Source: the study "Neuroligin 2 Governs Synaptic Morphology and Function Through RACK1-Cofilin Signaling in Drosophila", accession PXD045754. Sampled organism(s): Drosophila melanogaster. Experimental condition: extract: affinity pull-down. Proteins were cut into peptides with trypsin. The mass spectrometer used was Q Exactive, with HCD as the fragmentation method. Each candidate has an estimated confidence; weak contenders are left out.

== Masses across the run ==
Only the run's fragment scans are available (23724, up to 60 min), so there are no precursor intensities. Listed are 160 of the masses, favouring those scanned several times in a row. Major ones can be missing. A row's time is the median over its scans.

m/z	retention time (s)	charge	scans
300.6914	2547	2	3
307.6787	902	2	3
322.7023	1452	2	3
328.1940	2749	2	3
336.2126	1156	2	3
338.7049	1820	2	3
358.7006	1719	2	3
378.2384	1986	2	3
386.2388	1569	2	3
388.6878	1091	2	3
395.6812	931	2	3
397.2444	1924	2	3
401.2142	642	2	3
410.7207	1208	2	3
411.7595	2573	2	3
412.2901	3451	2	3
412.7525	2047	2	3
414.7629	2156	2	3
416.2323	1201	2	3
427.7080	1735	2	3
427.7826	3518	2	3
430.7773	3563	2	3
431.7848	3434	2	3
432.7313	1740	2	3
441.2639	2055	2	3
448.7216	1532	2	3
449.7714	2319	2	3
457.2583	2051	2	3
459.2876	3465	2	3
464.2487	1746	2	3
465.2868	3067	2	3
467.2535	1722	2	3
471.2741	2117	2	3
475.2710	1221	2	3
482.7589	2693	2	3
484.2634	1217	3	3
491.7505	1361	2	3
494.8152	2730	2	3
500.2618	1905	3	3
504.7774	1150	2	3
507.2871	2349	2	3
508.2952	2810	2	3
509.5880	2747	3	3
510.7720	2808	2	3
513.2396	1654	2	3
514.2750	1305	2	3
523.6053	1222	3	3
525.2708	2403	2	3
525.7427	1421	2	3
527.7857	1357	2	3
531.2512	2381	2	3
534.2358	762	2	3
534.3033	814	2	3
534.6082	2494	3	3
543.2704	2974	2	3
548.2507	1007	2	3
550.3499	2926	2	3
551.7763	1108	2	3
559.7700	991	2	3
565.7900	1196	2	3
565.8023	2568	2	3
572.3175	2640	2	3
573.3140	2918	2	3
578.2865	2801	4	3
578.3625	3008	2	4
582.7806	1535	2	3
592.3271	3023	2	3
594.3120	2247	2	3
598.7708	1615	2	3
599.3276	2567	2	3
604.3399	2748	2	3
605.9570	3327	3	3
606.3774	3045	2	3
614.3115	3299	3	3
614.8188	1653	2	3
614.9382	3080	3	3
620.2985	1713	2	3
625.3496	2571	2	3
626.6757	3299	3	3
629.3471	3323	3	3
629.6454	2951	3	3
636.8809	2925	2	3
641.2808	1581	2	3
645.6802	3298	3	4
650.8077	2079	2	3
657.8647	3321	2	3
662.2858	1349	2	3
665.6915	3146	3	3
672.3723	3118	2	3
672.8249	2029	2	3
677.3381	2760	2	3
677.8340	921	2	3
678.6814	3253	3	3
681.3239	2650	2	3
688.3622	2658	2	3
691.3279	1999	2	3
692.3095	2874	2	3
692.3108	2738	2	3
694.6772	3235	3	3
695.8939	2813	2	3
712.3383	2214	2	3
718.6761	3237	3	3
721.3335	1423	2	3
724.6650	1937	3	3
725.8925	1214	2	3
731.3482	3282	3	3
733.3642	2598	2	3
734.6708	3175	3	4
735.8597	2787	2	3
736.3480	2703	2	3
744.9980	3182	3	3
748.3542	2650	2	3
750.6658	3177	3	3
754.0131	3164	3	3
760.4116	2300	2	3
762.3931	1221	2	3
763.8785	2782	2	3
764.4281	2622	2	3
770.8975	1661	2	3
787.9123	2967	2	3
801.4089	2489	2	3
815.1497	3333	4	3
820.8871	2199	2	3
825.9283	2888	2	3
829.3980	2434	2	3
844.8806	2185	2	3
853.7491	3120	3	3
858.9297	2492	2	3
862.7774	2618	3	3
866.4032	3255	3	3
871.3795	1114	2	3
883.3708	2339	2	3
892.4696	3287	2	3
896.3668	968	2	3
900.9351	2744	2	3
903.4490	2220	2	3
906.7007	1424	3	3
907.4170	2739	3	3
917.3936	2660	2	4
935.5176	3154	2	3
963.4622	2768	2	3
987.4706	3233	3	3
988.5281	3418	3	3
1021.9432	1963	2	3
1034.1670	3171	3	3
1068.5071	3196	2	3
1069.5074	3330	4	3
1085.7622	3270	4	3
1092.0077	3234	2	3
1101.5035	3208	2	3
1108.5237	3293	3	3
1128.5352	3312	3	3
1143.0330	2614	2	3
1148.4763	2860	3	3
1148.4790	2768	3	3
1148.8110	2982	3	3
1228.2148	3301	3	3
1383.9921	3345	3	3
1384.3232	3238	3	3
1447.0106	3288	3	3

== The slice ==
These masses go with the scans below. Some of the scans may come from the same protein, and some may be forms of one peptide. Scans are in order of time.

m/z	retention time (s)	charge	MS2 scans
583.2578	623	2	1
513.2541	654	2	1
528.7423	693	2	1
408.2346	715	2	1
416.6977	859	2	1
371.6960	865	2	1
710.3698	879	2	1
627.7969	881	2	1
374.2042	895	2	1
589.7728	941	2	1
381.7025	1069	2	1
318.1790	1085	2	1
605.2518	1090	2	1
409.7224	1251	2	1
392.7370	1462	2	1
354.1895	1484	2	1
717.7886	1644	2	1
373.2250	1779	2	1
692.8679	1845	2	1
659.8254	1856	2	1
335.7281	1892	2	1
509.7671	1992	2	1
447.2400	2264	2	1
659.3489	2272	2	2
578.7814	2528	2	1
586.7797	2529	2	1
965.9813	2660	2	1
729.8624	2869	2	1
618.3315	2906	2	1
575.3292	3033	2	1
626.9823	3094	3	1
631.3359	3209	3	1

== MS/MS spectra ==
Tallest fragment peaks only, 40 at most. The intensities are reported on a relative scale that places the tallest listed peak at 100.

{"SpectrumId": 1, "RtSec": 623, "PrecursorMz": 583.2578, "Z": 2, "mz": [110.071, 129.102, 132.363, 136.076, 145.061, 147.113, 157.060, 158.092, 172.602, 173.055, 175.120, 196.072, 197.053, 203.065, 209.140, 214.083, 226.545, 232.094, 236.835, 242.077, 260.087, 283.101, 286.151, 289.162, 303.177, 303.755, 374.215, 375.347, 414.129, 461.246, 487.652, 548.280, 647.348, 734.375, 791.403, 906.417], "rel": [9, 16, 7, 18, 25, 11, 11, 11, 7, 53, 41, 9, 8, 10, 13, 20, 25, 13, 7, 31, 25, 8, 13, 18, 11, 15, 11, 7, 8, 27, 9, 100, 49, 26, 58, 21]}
Top hit: DGSDGSVSSAGAR
Confidence: high, 99%
Also possible: none found
From: Phosphatidylserine synthase (Pss, Q9VPD3)
Identified fragments:
145.061: a2
158.092: y1-NH3
173.055: b2
175.120: y1
203.065: internal SD
232.094: a3
242.077: b3-H2O
260.087: b3
286.151: y3-NH3
303.177: y3
374.215: y4
414.129: b5-H2O
461.246: y5
548.280: y6
647.348: y7
734.375: y8
791.403: y9
906.417: y10

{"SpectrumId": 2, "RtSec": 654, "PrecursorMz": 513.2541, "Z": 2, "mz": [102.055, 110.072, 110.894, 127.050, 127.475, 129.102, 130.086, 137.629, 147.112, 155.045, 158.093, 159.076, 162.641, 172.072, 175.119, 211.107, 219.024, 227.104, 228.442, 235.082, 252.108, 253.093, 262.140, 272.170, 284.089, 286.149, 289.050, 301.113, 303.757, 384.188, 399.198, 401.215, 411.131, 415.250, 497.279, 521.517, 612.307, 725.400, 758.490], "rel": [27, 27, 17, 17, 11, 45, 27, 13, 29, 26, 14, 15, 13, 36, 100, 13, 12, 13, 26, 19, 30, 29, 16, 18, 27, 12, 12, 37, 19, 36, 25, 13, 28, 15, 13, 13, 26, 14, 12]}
Top hit: NGEIVNHDK
Confidence: high, 99%
Also possible: none found
From: dihydropyrimidinase (CRMP, D3YE81)
Identified fragments:
102.055: imm(E)
110.072: imm(H)
129.102: y1-H2O
130.086: y1-NH3
147.112: y1
155.045: b2-NH3
172.072: b2
262.140: y2
284.089: b3-NH3
301.113: b3
399.198: y3
612.307: y5
725.400: y6

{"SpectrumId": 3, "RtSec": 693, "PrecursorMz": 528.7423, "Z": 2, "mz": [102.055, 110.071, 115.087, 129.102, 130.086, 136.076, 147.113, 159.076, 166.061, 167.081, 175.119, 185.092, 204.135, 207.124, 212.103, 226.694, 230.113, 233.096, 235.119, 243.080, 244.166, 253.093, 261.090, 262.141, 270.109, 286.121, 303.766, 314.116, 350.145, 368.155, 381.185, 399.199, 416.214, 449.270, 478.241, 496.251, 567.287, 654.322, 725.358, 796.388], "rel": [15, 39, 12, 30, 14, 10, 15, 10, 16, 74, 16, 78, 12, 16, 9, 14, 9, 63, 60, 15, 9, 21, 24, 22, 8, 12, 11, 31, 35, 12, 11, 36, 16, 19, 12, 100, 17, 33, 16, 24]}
Top hit: EMAASAPHDK
Confidence: high, 99%
Also possible: none found
From: LD05256p (Ntan1, Q8MSD1)
Identified fragments:
102.055: a1
110.071: imm(H)
129.102: y1-H2O
130.086: y1-NH3
147.113: y1
159.076: internal AS
207.124: internal PH-CO
212.103: internal AAS-H2O
230.113: internal AAS
233.096: a2
235.119: internal PH
243.080: b2-H2O
253.093: internal HD
261.090: b2
262.141: y2
314.116: b3-H2O
350.145: internal PHD
381.185: y3-H2O
399.199: y3
478.241: y4-H2O
496.251: y4
567.287: y5
654.322: y6
725.358: y7
796.388: y8

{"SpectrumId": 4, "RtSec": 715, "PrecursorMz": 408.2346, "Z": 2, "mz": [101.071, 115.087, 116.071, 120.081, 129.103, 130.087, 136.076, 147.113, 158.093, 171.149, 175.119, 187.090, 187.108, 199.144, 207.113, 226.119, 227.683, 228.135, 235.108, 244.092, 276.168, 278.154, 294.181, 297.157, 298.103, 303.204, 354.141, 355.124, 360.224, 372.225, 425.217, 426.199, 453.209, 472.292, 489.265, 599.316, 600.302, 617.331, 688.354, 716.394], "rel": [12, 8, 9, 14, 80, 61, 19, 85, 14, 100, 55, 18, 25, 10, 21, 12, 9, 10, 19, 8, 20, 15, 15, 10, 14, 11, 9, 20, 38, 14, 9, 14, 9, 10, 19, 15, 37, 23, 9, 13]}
Top hit: VVQEGGVK
Confidence: high, 99%
Also possible: none found
From: SD10334p (unc-45, Q960B1)
Identified fragments:
101.071: imm(Q)
129.103: y1-H2O
130.087: y1-NH3
147.113: y1
171.149: a2
199.144: b2
228.135: internal VQ
244.092: internal EGG
303.204: y3
360.224: y4
489.265: y5
599.316: y6-H2O
600.302: y6-NH3
617.331: y6
716.394: y7

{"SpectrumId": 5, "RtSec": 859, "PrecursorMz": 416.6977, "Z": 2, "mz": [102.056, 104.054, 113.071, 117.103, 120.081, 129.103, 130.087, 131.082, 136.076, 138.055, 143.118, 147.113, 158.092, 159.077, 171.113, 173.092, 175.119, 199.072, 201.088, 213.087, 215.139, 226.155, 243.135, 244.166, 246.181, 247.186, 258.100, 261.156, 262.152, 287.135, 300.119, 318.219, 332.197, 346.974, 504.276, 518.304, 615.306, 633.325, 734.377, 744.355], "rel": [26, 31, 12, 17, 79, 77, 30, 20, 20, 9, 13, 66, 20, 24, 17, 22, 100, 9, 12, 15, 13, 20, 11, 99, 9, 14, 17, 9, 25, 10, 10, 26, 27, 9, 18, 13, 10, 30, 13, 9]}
Top hit: TGMSPDPK
Confidence: fairly high, 90%
Also possible: none found
From: LP05054p (Dmel\CG3702, Q9VQX6)
Identified fragments:
104.054: imm(M)
129.103: y1-H2O
130.087: y1-NH3
131.082: a2
147.113: y1
159.077: b2
226.155: y2-H2O
244.166: y2
300.119: internal SPD

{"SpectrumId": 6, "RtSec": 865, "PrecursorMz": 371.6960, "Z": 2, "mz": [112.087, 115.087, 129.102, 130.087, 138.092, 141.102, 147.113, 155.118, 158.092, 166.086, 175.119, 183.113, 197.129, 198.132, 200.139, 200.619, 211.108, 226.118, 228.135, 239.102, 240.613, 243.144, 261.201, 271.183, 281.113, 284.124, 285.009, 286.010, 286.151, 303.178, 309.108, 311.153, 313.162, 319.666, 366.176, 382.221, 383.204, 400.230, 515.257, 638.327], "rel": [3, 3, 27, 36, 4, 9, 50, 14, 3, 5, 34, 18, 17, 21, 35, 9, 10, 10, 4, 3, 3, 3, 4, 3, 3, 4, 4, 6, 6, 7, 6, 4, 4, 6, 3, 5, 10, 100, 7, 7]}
Top hit: SPASPQR
Confidence: fairly high, 90%
Also possible: none found
From: Uncharacterized protein, isoform C (CG7701, A8DY97)
Identified fragments:
112.087: imm(R-NH3)
158.092: y1-NH3
175.119: y1
228.135: a3
286.151: y2-NH3
303.178: y2
319.666: y6-NH3^2+
382.221: y3-H2O
383.204: y3-NH3
400.230: y3
638.327: y6-NH3

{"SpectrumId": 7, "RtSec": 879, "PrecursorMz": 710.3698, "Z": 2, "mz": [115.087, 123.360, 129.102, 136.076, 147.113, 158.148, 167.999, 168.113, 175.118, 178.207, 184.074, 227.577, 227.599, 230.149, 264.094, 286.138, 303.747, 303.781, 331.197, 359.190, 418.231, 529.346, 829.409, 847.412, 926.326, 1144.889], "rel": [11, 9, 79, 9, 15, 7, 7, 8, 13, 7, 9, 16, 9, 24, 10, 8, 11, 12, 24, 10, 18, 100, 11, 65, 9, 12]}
Top hit: TKETIPASSSSPSK
Confidence: fairly high, 90%
Also possible: none found
From: Phosphatidylserine synthase (Pss, Q9VPD3)
Identified fragments:
129.102: y1-H2O
147.113: y1
230.149: b2
331.197: y3
359.190: b3
418.231: y4
829.409: y9-H2O
847.412: y9

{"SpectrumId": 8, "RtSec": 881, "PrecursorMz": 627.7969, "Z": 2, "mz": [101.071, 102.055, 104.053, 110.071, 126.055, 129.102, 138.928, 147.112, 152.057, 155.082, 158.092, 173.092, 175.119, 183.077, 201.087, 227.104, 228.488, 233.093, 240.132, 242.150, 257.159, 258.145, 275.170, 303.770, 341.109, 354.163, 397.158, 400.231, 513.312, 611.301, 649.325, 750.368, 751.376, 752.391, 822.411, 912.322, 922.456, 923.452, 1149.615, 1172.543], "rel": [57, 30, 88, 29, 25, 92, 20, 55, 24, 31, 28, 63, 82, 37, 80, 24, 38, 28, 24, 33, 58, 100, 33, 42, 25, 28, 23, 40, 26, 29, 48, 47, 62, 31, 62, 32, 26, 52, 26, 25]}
Top hit: unknown

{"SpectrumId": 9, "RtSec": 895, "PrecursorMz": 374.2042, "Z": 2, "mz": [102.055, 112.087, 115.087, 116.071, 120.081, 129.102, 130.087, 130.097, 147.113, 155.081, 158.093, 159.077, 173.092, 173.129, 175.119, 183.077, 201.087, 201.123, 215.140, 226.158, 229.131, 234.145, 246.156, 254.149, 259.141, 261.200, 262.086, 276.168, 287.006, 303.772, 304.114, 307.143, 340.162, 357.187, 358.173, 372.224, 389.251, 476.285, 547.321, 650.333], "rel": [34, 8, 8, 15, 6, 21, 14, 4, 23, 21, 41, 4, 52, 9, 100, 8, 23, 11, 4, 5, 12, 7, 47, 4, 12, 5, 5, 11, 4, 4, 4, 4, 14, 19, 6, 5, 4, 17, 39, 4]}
Top hit: AEASLTR
Confidence: high, 99%
Also possible: none found
From: SUMO-activating enzyme subunit 1 (CG12276, A0ANV7)
Identified fragments:
102.055: imm(E)
112.087: imm(R-NH3)
158.093: y1-NH3
159.077: internal AS
173.092: a2
173.129: internal SL-CO
175.119: y1
183.077: b2-H2O
201.087: b2
201.123: internal SL
215.140: internal LT
259.141: y2-NH3
276.168: y2
372.224: y3-NH3
389.251: y3
476.285: y4
547.321: y5

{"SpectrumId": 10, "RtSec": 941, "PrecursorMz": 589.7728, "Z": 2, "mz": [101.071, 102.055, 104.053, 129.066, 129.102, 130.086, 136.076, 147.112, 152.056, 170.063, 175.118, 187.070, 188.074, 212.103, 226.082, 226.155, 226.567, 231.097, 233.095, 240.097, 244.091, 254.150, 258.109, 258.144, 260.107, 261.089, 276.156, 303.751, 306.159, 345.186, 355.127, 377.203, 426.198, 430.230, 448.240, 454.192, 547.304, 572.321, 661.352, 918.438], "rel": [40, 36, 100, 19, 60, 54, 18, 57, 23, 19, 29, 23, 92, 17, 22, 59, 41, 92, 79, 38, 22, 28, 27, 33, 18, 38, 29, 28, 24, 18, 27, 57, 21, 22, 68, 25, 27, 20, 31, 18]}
Top hit: MEQENVATEK
Confidence: high, 99%
Also possible: none found
From: Stromal interaction molecule homolog (Stim, P83094)
Identified fragments:
101.071: imm(Q)
102.055: imm(E)
104.053: imm(M)
129.102: y1-H2O
130.086: y1-NH3
147.112: y1
226.082: internal EN-H2O
231.097: internal TE
233.095: a2
240.097: internal EQ-H2O
244.091: internal EN
258.109: internal EQ
258.144: y2-H2O
261.089: b2
276.156: y2
377.203: y3
430.230: y4-H2O
448.240: y4
547.304: y5
661.352: y6
918.438: y8

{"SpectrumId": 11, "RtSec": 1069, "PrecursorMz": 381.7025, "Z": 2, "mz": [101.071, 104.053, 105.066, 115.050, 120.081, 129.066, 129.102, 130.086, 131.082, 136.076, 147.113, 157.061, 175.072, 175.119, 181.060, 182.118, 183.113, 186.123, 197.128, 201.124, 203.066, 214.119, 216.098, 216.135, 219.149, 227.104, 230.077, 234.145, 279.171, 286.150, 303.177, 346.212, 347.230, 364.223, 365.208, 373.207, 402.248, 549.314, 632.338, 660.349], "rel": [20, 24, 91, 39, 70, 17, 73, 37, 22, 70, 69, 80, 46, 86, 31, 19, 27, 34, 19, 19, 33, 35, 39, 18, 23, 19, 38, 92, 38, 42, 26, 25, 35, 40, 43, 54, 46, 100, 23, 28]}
Top hit: SDNVLSK
Confidence: fairly high, 85%
Also possible: SQAEISK [very low, 10%]
From: Otopetrin-like a, isoform A (OtopLa, Q9W4A6)
Identified fragments (top candidate):
129.102: y1-H2O
130.086: y1-NH3
147.113: y1
175.072: a2
203.066: b2
216.135: y2-H2O
234.145: y2
347.230: y3

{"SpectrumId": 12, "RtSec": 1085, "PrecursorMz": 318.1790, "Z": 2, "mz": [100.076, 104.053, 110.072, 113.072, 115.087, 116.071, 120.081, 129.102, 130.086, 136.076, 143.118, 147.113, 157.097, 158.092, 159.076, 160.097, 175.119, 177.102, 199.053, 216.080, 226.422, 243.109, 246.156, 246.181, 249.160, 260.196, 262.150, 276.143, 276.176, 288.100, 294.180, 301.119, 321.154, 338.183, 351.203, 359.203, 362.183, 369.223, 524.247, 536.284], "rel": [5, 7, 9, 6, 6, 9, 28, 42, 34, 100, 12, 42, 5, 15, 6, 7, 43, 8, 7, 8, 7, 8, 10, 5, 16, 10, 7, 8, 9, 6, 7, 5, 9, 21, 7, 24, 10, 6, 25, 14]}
Top hit: VGGAGFK
Confidence: high, 99%
Also possible: none found
From: 3'(2'),5'-bisphosphate nucleotidase 1 (Dmel\CG7789, Q9VAG9)
Identified fragments:
120.081: imm(F)
129.102: a2
130.086: y1-NH3
147.113: y1
157.097: b2
243.109: internal GGAG
294.180: y2
351.203: y3
536.284: y6

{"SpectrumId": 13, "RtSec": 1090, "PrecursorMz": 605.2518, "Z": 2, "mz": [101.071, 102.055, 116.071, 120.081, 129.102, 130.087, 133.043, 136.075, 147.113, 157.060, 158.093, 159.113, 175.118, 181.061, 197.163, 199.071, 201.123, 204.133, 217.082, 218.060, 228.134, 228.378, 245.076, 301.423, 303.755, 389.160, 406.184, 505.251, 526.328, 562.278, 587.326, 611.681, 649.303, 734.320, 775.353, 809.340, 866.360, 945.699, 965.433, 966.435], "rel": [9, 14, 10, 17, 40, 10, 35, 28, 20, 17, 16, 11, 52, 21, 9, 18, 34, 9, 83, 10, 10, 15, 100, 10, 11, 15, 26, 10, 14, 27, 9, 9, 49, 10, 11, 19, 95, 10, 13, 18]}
Top hit: DEVGC[+57.0215]SGVAC[+57.0215]R
Confidence: high, 99%
Also possible: none found
From: Megalin, isoform A (mgl, A8JTM7)
Identified fragments:
102.055: imm(E)
133.043: imm(C(cam))
158.093: y1-NH3
175.118: y1
217.082: a2
218.060: internal GC[+57.0215]
228.134: internal GVA
245.076: b2
389.160: y3-NH3
406.184: y3
505.251: y4
562.278: y5
649.303: y6
809.340: y7
866.360: y8
965.433: y9

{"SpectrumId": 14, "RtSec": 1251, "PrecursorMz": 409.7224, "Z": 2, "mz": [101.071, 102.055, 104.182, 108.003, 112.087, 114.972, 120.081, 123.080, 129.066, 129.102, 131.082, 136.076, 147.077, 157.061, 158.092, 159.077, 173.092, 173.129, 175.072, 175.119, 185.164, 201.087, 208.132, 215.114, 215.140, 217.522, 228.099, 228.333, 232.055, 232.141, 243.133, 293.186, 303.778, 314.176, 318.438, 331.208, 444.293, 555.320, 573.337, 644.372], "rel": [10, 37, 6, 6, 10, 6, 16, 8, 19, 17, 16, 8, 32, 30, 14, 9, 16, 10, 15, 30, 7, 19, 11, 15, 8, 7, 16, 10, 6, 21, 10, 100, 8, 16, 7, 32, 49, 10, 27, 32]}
Top hit: SSAELVGR
Confidence: high, 99%
Also possible: none found
From: dihydropyrimidinase (CRMP, D3YE81)
Identified fragments:
102.055: imm(E)
112.087: imm(R-NH3)
131.082: internal SA-CO
147.077: a2
157.061: b2-H2O
158.092: y1-NH3
159.077: internal SA
173.092: internal AE-CO
175.072: b2
175.119: y1
201.087: internal AE
215.114: y2-NH3
215.140: internal EL-CO
228.099: b3-H2O
232.141: y2
243.133: internal EL
314.176: y6-NH3^2+
331.208: y3
444.293: y4
555.320: y5-H2O
573.337: y5
644.372: y6

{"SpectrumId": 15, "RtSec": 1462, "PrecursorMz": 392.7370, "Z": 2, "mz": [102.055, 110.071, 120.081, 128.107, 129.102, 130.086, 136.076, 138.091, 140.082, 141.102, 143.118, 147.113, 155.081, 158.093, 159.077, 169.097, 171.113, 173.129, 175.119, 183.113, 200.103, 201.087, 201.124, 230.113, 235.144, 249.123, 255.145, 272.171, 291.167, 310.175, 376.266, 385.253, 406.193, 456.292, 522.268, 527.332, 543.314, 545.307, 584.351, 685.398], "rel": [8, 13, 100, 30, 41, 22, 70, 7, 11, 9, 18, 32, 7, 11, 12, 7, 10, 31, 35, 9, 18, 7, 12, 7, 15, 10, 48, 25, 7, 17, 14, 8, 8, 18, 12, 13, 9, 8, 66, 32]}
Top hit: VTGAALPR
Confidence: high, 99%
Also possible: none found
From: Stromal interaction molecule homolog (Stim, P83094)
Identified fragments:
158.093: y1-NH3
173.129: a2
175.119: y1
183.113: b2-H2O
200.103: internal GAA
201.124: b2
230.113: internal TGA
255.145: y2-NH3
272.171: y2
385.253: y3
456.292: y4
527.332: y5
584.351: y6
685.398: y7

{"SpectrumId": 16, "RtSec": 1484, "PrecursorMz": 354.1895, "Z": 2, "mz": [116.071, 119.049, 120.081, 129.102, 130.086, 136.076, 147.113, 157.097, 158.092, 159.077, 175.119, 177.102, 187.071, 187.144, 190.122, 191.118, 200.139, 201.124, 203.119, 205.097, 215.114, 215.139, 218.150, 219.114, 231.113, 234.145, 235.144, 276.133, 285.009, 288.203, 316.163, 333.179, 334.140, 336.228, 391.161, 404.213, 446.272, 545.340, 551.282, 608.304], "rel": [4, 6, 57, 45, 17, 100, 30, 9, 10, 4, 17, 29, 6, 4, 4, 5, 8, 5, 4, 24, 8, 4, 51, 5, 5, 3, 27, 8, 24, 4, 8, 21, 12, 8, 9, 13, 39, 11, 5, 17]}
Top hit: VGFADAK
Confidence: high, 99%
Also possible: none found
From: Cathepsin D (cathD, Q7K485)
Identified fragments:
120.081: imm(F)
129.102: a2
130.086: y1-NH3
147.113: y1
157.097: b2
159.077: internal AD-CO
177.102: internal GF-CO
187.071: internal AD
191.118: internal FA-CO
200.139: y2-H2O
201.124: y2-NH3
205.097: internal GF
218.150: y2
219.114: internal FA
276.133: internal GFA
333.179: y3
334.140: internal FAD
391.161: internal GFAD
404.213: y4
551.282: y5
608.304: y6

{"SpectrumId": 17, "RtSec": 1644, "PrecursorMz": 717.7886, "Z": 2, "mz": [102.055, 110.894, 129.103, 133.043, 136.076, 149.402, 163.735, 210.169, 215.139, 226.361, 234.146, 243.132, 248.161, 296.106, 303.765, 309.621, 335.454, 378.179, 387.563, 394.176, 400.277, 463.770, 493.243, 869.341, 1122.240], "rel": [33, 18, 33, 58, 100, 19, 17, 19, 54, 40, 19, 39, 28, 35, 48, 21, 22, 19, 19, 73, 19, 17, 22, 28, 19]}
Top hit: LEC[+57.0215]YEC[+57.0215]SVC[+57.0215]SK
Confidence: high, 99%
Also possible: none found
From: Zinc finger protein on ecdysone puffs (Pep, P41073)
Identified fragments:
102.055: imm(E)
129.103: y1-H2O
133.043: imm(C(cam))
136.076: imm(Y)
215.139: a2
234.146: y2
243.132: b2
394.176: y3
493.243: y4
869.341: y7

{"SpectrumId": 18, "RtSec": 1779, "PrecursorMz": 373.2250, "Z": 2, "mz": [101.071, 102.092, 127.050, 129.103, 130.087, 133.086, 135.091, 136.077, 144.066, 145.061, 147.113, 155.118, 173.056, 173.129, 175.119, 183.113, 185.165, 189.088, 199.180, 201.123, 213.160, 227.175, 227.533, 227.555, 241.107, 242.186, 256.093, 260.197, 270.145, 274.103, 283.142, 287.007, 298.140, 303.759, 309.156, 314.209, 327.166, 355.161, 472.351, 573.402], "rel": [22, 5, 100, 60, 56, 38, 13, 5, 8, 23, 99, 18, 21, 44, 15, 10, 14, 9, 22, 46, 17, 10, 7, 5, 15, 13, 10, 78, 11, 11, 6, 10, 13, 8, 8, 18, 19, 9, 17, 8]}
Top hit: GDTVILK
Confidence: fairly high, 95%
Also possible: none found
From: Transitional endoplasmic reticulum ATPase TER94 (TER94, Q7KN62)
Identified fragments:
129.103: y1-H2O
130.087: y1-NH3
145.061: a2
147.113: y1
173.056: b2
242.186: y2-H2O
256.093: b3-H2O
260.197: y2
274.103: b3
314.209: internal TVI
355.161: b4-H2O
472.351: y4
573.402: y5

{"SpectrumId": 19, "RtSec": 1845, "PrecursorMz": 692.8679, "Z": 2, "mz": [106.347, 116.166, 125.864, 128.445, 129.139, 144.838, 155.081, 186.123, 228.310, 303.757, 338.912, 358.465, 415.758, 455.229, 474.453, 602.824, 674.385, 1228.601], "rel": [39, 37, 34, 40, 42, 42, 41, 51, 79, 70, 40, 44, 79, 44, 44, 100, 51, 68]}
Top hit: not identified

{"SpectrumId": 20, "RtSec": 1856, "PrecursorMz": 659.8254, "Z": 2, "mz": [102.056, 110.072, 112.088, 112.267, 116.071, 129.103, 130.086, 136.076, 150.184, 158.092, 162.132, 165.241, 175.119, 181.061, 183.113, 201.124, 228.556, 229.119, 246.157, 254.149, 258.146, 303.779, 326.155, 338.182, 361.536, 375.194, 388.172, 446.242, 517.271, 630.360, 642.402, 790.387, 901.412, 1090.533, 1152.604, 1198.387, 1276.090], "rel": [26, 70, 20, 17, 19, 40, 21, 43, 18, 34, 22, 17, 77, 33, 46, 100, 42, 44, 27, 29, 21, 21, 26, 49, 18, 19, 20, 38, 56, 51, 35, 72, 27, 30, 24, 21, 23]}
Top hit: EVATQC[+57.0215]LAAAER
Confidence: high, 99%
Also possible: none found
From: SD10334p (unc-45, Q960B1)
Identified fragments:
102.056: a1
112.088: imm(R-NH3)
158.092: y1-NH3
175.119: y1
201.124: a2
229.119: b2
375.194: y3
446.242: y4
517.271: y5
630.360: y6
790.387: y7
901.412: y8-NH3
1090.533: y10

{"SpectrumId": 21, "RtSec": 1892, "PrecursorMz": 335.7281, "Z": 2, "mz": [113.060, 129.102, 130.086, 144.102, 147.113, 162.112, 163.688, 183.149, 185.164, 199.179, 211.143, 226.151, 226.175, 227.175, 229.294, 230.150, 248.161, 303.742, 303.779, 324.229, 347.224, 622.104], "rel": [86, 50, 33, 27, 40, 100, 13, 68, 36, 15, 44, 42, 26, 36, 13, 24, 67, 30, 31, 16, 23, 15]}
Top hit: none found

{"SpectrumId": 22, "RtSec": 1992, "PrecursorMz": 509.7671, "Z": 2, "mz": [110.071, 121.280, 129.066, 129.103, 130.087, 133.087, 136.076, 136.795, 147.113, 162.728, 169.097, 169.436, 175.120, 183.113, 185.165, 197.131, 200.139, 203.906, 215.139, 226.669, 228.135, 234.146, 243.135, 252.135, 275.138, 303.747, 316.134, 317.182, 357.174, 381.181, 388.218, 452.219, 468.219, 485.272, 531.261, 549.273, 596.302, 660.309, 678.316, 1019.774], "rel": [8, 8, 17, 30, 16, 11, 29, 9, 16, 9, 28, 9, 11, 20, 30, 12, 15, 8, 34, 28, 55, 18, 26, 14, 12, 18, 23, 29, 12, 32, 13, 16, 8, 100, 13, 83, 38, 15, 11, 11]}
Top hit: AGVLEPAM[+15.9949]SK
Confidence: high, 99%
Also possible: none found
From: T-complex protein 1 subunit alpha (CCT1, P12613)
Identified fragments:
129.066: b2
129.103: y1-H2O
130.087: y1-NH3
147.113: y1
200.139: a3
228.135: b3
234.146: y2
275.138: y5^2+
316.134: internal PAM[+15.9949]
317.182: y3-CH4SO
381.181: y3
388.218: y4-CH4SO
452.219: y4
485.272: y5-CH4SO
531.261: y5-H2O
549.273: y5
660.309: y6-H2O
678.316: y6

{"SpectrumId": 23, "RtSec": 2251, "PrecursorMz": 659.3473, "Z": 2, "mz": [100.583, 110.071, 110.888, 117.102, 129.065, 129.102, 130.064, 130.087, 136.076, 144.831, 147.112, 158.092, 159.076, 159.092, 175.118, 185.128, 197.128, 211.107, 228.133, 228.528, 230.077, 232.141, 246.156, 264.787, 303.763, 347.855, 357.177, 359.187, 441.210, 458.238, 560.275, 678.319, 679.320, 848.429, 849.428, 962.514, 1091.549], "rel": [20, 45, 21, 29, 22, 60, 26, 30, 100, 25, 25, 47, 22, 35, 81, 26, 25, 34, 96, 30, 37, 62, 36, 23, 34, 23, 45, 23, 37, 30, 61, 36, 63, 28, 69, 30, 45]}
Top hit: VQELAVGYPEGR
Confidence: fairly high, 90%
Also possible: none found
From: LD05256p (Ntan1, Q8MSD1)
Identified fragments:
136.076: imm(Y)
158.092: y1-NH3
175.118: y1
185.128: internal LA
211.107: b2-NH3
228.133: b2
232.141: y2
357.177: b3
441.210: y4-NH3
458.238: y4
678.319: y6
848.429: y8

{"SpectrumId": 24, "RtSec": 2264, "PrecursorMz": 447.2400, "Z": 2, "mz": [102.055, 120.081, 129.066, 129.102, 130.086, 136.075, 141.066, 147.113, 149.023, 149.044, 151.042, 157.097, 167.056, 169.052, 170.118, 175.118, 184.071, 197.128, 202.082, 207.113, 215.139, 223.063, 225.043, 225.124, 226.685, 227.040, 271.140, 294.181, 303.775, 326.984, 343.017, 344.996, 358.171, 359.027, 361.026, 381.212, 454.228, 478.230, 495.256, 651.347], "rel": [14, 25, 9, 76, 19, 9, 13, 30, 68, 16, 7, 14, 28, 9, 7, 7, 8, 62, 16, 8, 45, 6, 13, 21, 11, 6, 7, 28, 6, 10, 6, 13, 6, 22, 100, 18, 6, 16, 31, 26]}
Top hit: ELGVNSFK
Confidence: fairly high, 95%
Also possible: none found
From: dihydropyrimidinase (CRMP, D3YE81)
Identified fragments:
102.055: a1
120.081: imm(F)
129.102: y1-H2O
130.086: y1-NH3
147.113: y1
215.139: a2
225.124: b2-H2O
271.140: internal GVN
294.181: y2
358.171: internal GVNS
381.212: y3
478.230: y4-NH3
495.256: y4
651.347: y6

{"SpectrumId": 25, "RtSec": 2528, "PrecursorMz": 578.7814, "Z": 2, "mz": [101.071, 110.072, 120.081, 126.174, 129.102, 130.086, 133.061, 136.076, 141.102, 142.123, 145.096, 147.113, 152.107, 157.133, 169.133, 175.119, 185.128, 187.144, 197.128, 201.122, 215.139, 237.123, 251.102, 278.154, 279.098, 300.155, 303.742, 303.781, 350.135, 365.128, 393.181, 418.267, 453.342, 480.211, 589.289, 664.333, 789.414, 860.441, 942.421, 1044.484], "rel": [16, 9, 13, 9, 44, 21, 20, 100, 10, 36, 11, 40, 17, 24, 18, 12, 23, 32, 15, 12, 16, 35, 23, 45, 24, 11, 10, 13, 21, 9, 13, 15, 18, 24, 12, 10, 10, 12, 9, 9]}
Top hit: LTYDAISDMK
Confidence: high, 99%
Also possible: none found
From: Probable cytochrome P450 6d5 (Cyp6d5, Q9VFP1)
Identified fragments:
129.102: y1-H2O
130.086: y1-NH3
136.076: imm(Y)
147.113: y1
187.144: a2
197.128: b2-H2O
215.139: b2
278.154: y2
300.155: internal DAI
350.135: internal YDA
393.181: y3
480.211: y4
664.333: y6
942.421: y8

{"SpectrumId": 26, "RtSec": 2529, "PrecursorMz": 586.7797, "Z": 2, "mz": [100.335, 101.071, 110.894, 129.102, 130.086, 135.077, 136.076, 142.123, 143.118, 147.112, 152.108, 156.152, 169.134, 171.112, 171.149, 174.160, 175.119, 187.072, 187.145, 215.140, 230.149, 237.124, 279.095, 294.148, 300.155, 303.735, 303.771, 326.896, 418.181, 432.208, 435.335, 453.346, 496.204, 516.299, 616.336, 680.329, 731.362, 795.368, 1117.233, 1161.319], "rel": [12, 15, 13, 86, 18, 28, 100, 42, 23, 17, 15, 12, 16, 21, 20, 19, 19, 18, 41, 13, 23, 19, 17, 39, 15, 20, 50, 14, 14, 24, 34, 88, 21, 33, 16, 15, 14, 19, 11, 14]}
Compared with scan 25, the neutral mass is about 16.00 Da heavier. Recurring here: that scan's b2 and y1. Shifted by that mass: scan 25's y2 to 294.148, y4 to 496.204, y6 to 680.329.
Top hit: LTYDAISDM[+15.9949]K
Confidence: high, 99%
Also possible: none found
From: Probable cytochrome P450 6d5 (Cyp6d5, Q9VFP1)
Identified fragments:
129.102: y1-H2O
130.086: y1-NH3
136.076: imm(Y)
147.112: y1
187.145: a2
215.140: b2
230.149: y2-CH4SO
294.148: y2
300.155: internal DAI
432.208: y4-CH4SO
496.204: y4
680.329: y6
731.362: y7-CH4SO
795.368: y7

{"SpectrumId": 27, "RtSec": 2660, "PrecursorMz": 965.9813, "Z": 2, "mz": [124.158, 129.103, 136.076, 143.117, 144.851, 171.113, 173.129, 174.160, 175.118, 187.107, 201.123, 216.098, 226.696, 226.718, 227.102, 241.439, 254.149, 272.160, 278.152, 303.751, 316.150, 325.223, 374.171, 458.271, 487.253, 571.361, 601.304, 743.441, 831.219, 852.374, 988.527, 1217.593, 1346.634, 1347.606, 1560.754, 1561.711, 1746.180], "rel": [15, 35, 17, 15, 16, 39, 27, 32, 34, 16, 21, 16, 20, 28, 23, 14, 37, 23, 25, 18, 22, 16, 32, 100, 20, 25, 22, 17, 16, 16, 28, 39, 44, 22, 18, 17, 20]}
Top hit: VATVDVEGGDNMATLPVSR
Confidence: high, 99%
Also possible: none found
From: Otopetrin-like a, isoform A (OtopLa, Q9W4A6)
Identified fragments:
143.117: a2
171.113: b2
173.129: internal TV-CO
175.118: y1
187.107: internal VS
201.123: internal TV
254.149: b3-H2O
272.160: b3
316.150: internal TVD
458.271: y4
571.361: y5
743.441: y7
988.527: y9
1217.593: y12
1346.634: y13

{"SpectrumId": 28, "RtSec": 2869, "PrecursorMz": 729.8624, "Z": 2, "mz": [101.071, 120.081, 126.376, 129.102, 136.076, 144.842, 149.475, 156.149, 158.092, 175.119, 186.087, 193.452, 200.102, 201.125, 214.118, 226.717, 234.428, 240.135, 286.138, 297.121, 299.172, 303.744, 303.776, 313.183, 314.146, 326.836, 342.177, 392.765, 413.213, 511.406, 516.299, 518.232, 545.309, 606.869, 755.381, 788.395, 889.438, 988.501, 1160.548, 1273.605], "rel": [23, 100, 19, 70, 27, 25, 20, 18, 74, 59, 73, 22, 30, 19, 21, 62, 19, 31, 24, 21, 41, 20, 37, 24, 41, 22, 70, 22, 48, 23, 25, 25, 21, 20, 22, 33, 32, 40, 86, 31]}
Top hit: NALGDVTNELQER
Confidence: high, 99%
Also possible: none found
From: Stromal interaction molecule homolog (Stim, P83094)
Identified fragments:
101.071: imm(Q)
158.092: a2
175.119: y1
186.087: b2
286.138: internal LGD
299.172: b3
545.309: y4
788.395: y6
889.438: y7
988.501: y8
1160.548: y10

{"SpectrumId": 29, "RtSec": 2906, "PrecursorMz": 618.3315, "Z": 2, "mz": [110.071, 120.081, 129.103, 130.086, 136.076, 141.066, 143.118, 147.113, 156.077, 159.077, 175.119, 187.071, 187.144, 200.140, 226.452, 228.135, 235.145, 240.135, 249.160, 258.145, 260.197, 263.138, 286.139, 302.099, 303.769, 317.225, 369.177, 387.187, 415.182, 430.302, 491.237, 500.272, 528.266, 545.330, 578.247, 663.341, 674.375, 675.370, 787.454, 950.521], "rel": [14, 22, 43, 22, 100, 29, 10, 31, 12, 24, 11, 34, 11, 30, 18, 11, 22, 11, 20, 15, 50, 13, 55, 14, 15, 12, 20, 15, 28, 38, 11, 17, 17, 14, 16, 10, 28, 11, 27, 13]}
Top hit: ADVYIEDGIIK
Confidence: high, 99%
Also possible: none found
From: dihydropyrimidinase (CRMP, D3YE81)
Identified fragments:
129.103: y1-H2O
130.086: y1-NH3
136.076: imm(Y)
147.113: y1
159.077: a2
187.071: b2
235.145: internal VY-CO
258.145: a3
260.197: y2
263.138: internal VY
286.139: b3
302.099: internal EDG
415.182: internal IEDG
430.302: y4
545.330: y5
674.375: y6
787.454: y7
950.521: y8

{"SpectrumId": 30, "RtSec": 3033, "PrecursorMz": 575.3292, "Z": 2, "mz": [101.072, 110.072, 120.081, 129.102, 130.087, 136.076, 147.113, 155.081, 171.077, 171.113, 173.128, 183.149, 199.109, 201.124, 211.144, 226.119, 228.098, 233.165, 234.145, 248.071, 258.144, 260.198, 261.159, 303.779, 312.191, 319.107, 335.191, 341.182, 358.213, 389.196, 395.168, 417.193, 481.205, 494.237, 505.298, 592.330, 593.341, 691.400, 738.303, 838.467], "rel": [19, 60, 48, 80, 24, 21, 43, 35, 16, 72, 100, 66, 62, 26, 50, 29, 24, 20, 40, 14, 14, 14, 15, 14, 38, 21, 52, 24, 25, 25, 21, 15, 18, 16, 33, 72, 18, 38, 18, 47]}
Top hit: TPLFVSGLTSK
Confidence: high, 99%
Also possible: none found
From: dihydropyrimidinase (CRMP, D3YE81)
Identified fragments:
120.081: imm(F)
129.102: y1-H2O
130.087: y1-NH3
147.113: y1
171.113: a2
183.149: internal PL-CO
199.109: b2
211.144: internal PL
233.165: internal LF-CO
234.145: y2
258.144: internal SGL
261.159: internal LF
312.191: b3
335.191: y3
358.213: internal PLF
505.298: y5
592.330: y6
691.400: y7
838.467: y8

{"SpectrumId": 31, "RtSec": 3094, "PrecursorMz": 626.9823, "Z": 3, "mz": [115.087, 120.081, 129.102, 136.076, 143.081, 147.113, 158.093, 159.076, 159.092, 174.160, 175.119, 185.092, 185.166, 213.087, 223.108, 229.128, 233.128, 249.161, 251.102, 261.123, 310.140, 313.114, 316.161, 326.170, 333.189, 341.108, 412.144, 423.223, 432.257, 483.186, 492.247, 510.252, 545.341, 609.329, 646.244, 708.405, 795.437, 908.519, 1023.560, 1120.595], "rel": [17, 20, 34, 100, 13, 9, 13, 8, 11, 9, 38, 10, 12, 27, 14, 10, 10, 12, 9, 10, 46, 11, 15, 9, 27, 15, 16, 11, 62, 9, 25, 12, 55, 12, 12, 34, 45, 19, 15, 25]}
Top hit: AANNGAYPPDLSYIVSAR
Confidence: high, 99%
Also possible: none found
From: Cytochrome c1, heme protein, mitochondrial (Cyt-c1, Q9VRL0)
Identified fragments:
115.087: a2
136.076: imm(Y)
143.081: b2
158.093: y1-NH3
159.076: internal SA
175.119: y1
185.092: internal PD-CO
213.087: internal PD
223.108: internal SY-CO
229.128: a3
233.128: internal YP-CO
251.102: internal SY
261.123: internal YP
310.140: internal PPD
316.161: y3-NH3
326.170: internal PDL
333.189: y3
423.223: internal PPDL
432.257: y4
545.341: y5
609.329: y11^2+
708.405: y6
795.437: y7
908.519: y8
1120.595: y10

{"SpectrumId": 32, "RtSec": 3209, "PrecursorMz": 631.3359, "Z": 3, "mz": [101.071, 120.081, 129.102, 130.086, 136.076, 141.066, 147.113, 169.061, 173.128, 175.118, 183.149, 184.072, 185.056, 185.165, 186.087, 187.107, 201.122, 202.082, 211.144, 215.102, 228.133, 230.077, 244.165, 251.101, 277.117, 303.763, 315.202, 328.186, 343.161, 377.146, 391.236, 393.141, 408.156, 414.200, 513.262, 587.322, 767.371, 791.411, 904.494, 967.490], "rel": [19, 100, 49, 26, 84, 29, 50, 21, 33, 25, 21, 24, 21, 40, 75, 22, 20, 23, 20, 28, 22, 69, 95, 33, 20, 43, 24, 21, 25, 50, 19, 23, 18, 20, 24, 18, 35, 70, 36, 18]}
Top hit: IVDYTADPLLGFNAQVR
Confidence: fairly high, 90%
Also possible: none found
From: RT07823p (CG42367-RB, D5SHN8)
Identified fragments:
101.071: imm(Q)
120.081: imm(F)
136.076: imm(Y)
175.118: y1
185.165: a2
328.186: b3
587.322: y5
791.411: y7
904.494: y8

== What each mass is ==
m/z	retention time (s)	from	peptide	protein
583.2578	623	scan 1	DGSDGSVSSAGAR	Pss
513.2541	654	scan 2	NGEIVNHDK	CRMP
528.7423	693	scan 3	EMAASAPHDK	Ntan1
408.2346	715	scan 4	VVQEGGVK	unc-45
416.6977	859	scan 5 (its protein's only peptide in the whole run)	TGMSPDPK	LP05054p (Q9VQX6) (rests on one peptide)
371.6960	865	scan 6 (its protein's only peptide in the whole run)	SPASPQR	Uncharacterized protein, isoform C (A8DY97) (rests on one peptide)
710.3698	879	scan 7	TKETIPASSSSPSK	Pss
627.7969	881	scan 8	unlabelled	-
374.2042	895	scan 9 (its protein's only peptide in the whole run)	AEASLTR	SUMO-activating enzyme subunit 1 (A0ANV7) (rests on one peptide)
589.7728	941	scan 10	MEQENVATEK	Stim
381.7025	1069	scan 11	SDNVLSK	OtopLa
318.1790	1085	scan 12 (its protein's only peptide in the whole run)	VGGAGFK	3'(2'),5'-bisphosphate nucleotidase 1 (Q9VAG9) (rests on one peptide)
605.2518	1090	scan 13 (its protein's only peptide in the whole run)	DEVGC[+57.0215]SGVAC[+57.0215]R	mgl (rests on one peptide)
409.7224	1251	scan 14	SSAELVGR	CRMP
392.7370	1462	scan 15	VTGAALPR	Stim
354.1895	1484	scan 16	VGFADAK	cathD
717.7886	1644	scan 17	LEC[+57.0215]YEC[+57.0215]SVC[+57.0215]SK	Pep
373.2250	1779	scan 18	GDTVILK	TER94
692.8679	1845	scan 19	unlabelled	-
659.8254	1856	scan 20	EVATQC[+57.0215]LAAAER	unc-45
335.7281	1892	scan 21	unlabelled	-
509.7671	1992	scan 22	AGVLEPAM[+15.9949]SK	CCT1
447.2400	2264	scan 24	ELGVNSFK	CRMP
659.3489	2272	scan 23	VQELAVGYPEGR	Ntan1
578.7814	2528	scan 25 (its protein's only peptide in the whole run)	LTYDAISDMK	Cyp6d5 (rests on one peptide)
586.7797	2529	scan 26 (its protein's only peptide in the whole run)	LTYDAISDM[+15.9949]K	Cyp6d5 (rests on one peptide)
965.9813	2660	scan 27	VATVDVEGGDNMATLPVSR	OtopLa
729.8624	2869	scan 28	NALGDVTNELQER	Stim
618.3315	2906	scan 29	ADVYIEDGIIK	CRMP
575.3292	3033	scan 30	TPLFVSGLTSK	CRMP
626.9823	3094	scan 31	AANNGAYPPDLSYIVSAR	Cyt-c1
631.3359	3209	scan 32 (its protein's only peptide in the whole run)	IVDYTADPLLGFNAQVR	RT07823p (D5SHN8) (rests on one peptide)

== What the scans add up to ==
- Scans 1 and 7: 2 peptides of Phosphatidylserine synthase (Pss, Q9VPD3). These scans cover residues 52-64 and 473-486 of its 498 residues.
- Scans 2, 14, 24, 29 and 30: 5 peptides of dihydropyrimidinase (CRMP, D3YE81). These scans cover residues 26-34, 38-48, 165-172 and 255-273 of its 589 residues.
- Scans 3 and 23: 2 peptides of LD05256p (Ntan1, Q8MSD1). These scans cover residues 54-63 and 110-121 of its 310 residues.
- Scans 4 and 20: 2 peptides of SD10334p (unc-45, Q960B1). These scans cover residues 669-676 and 908-919 of its 947 residues.
- Scans 10, 15 and 28: 3 peptides of Stromal interaction molecule homolog (Stim, P83094). These scans cover residues 240-247, 350-359 and 480-492 of its 570 residues.
- Scans 11 and 27: 2 peptides of Otopetrin-like a, isoform A (OtopLa, Q9W4A6). These scans cover residues 8-26 and 358-364 of its 916 residues.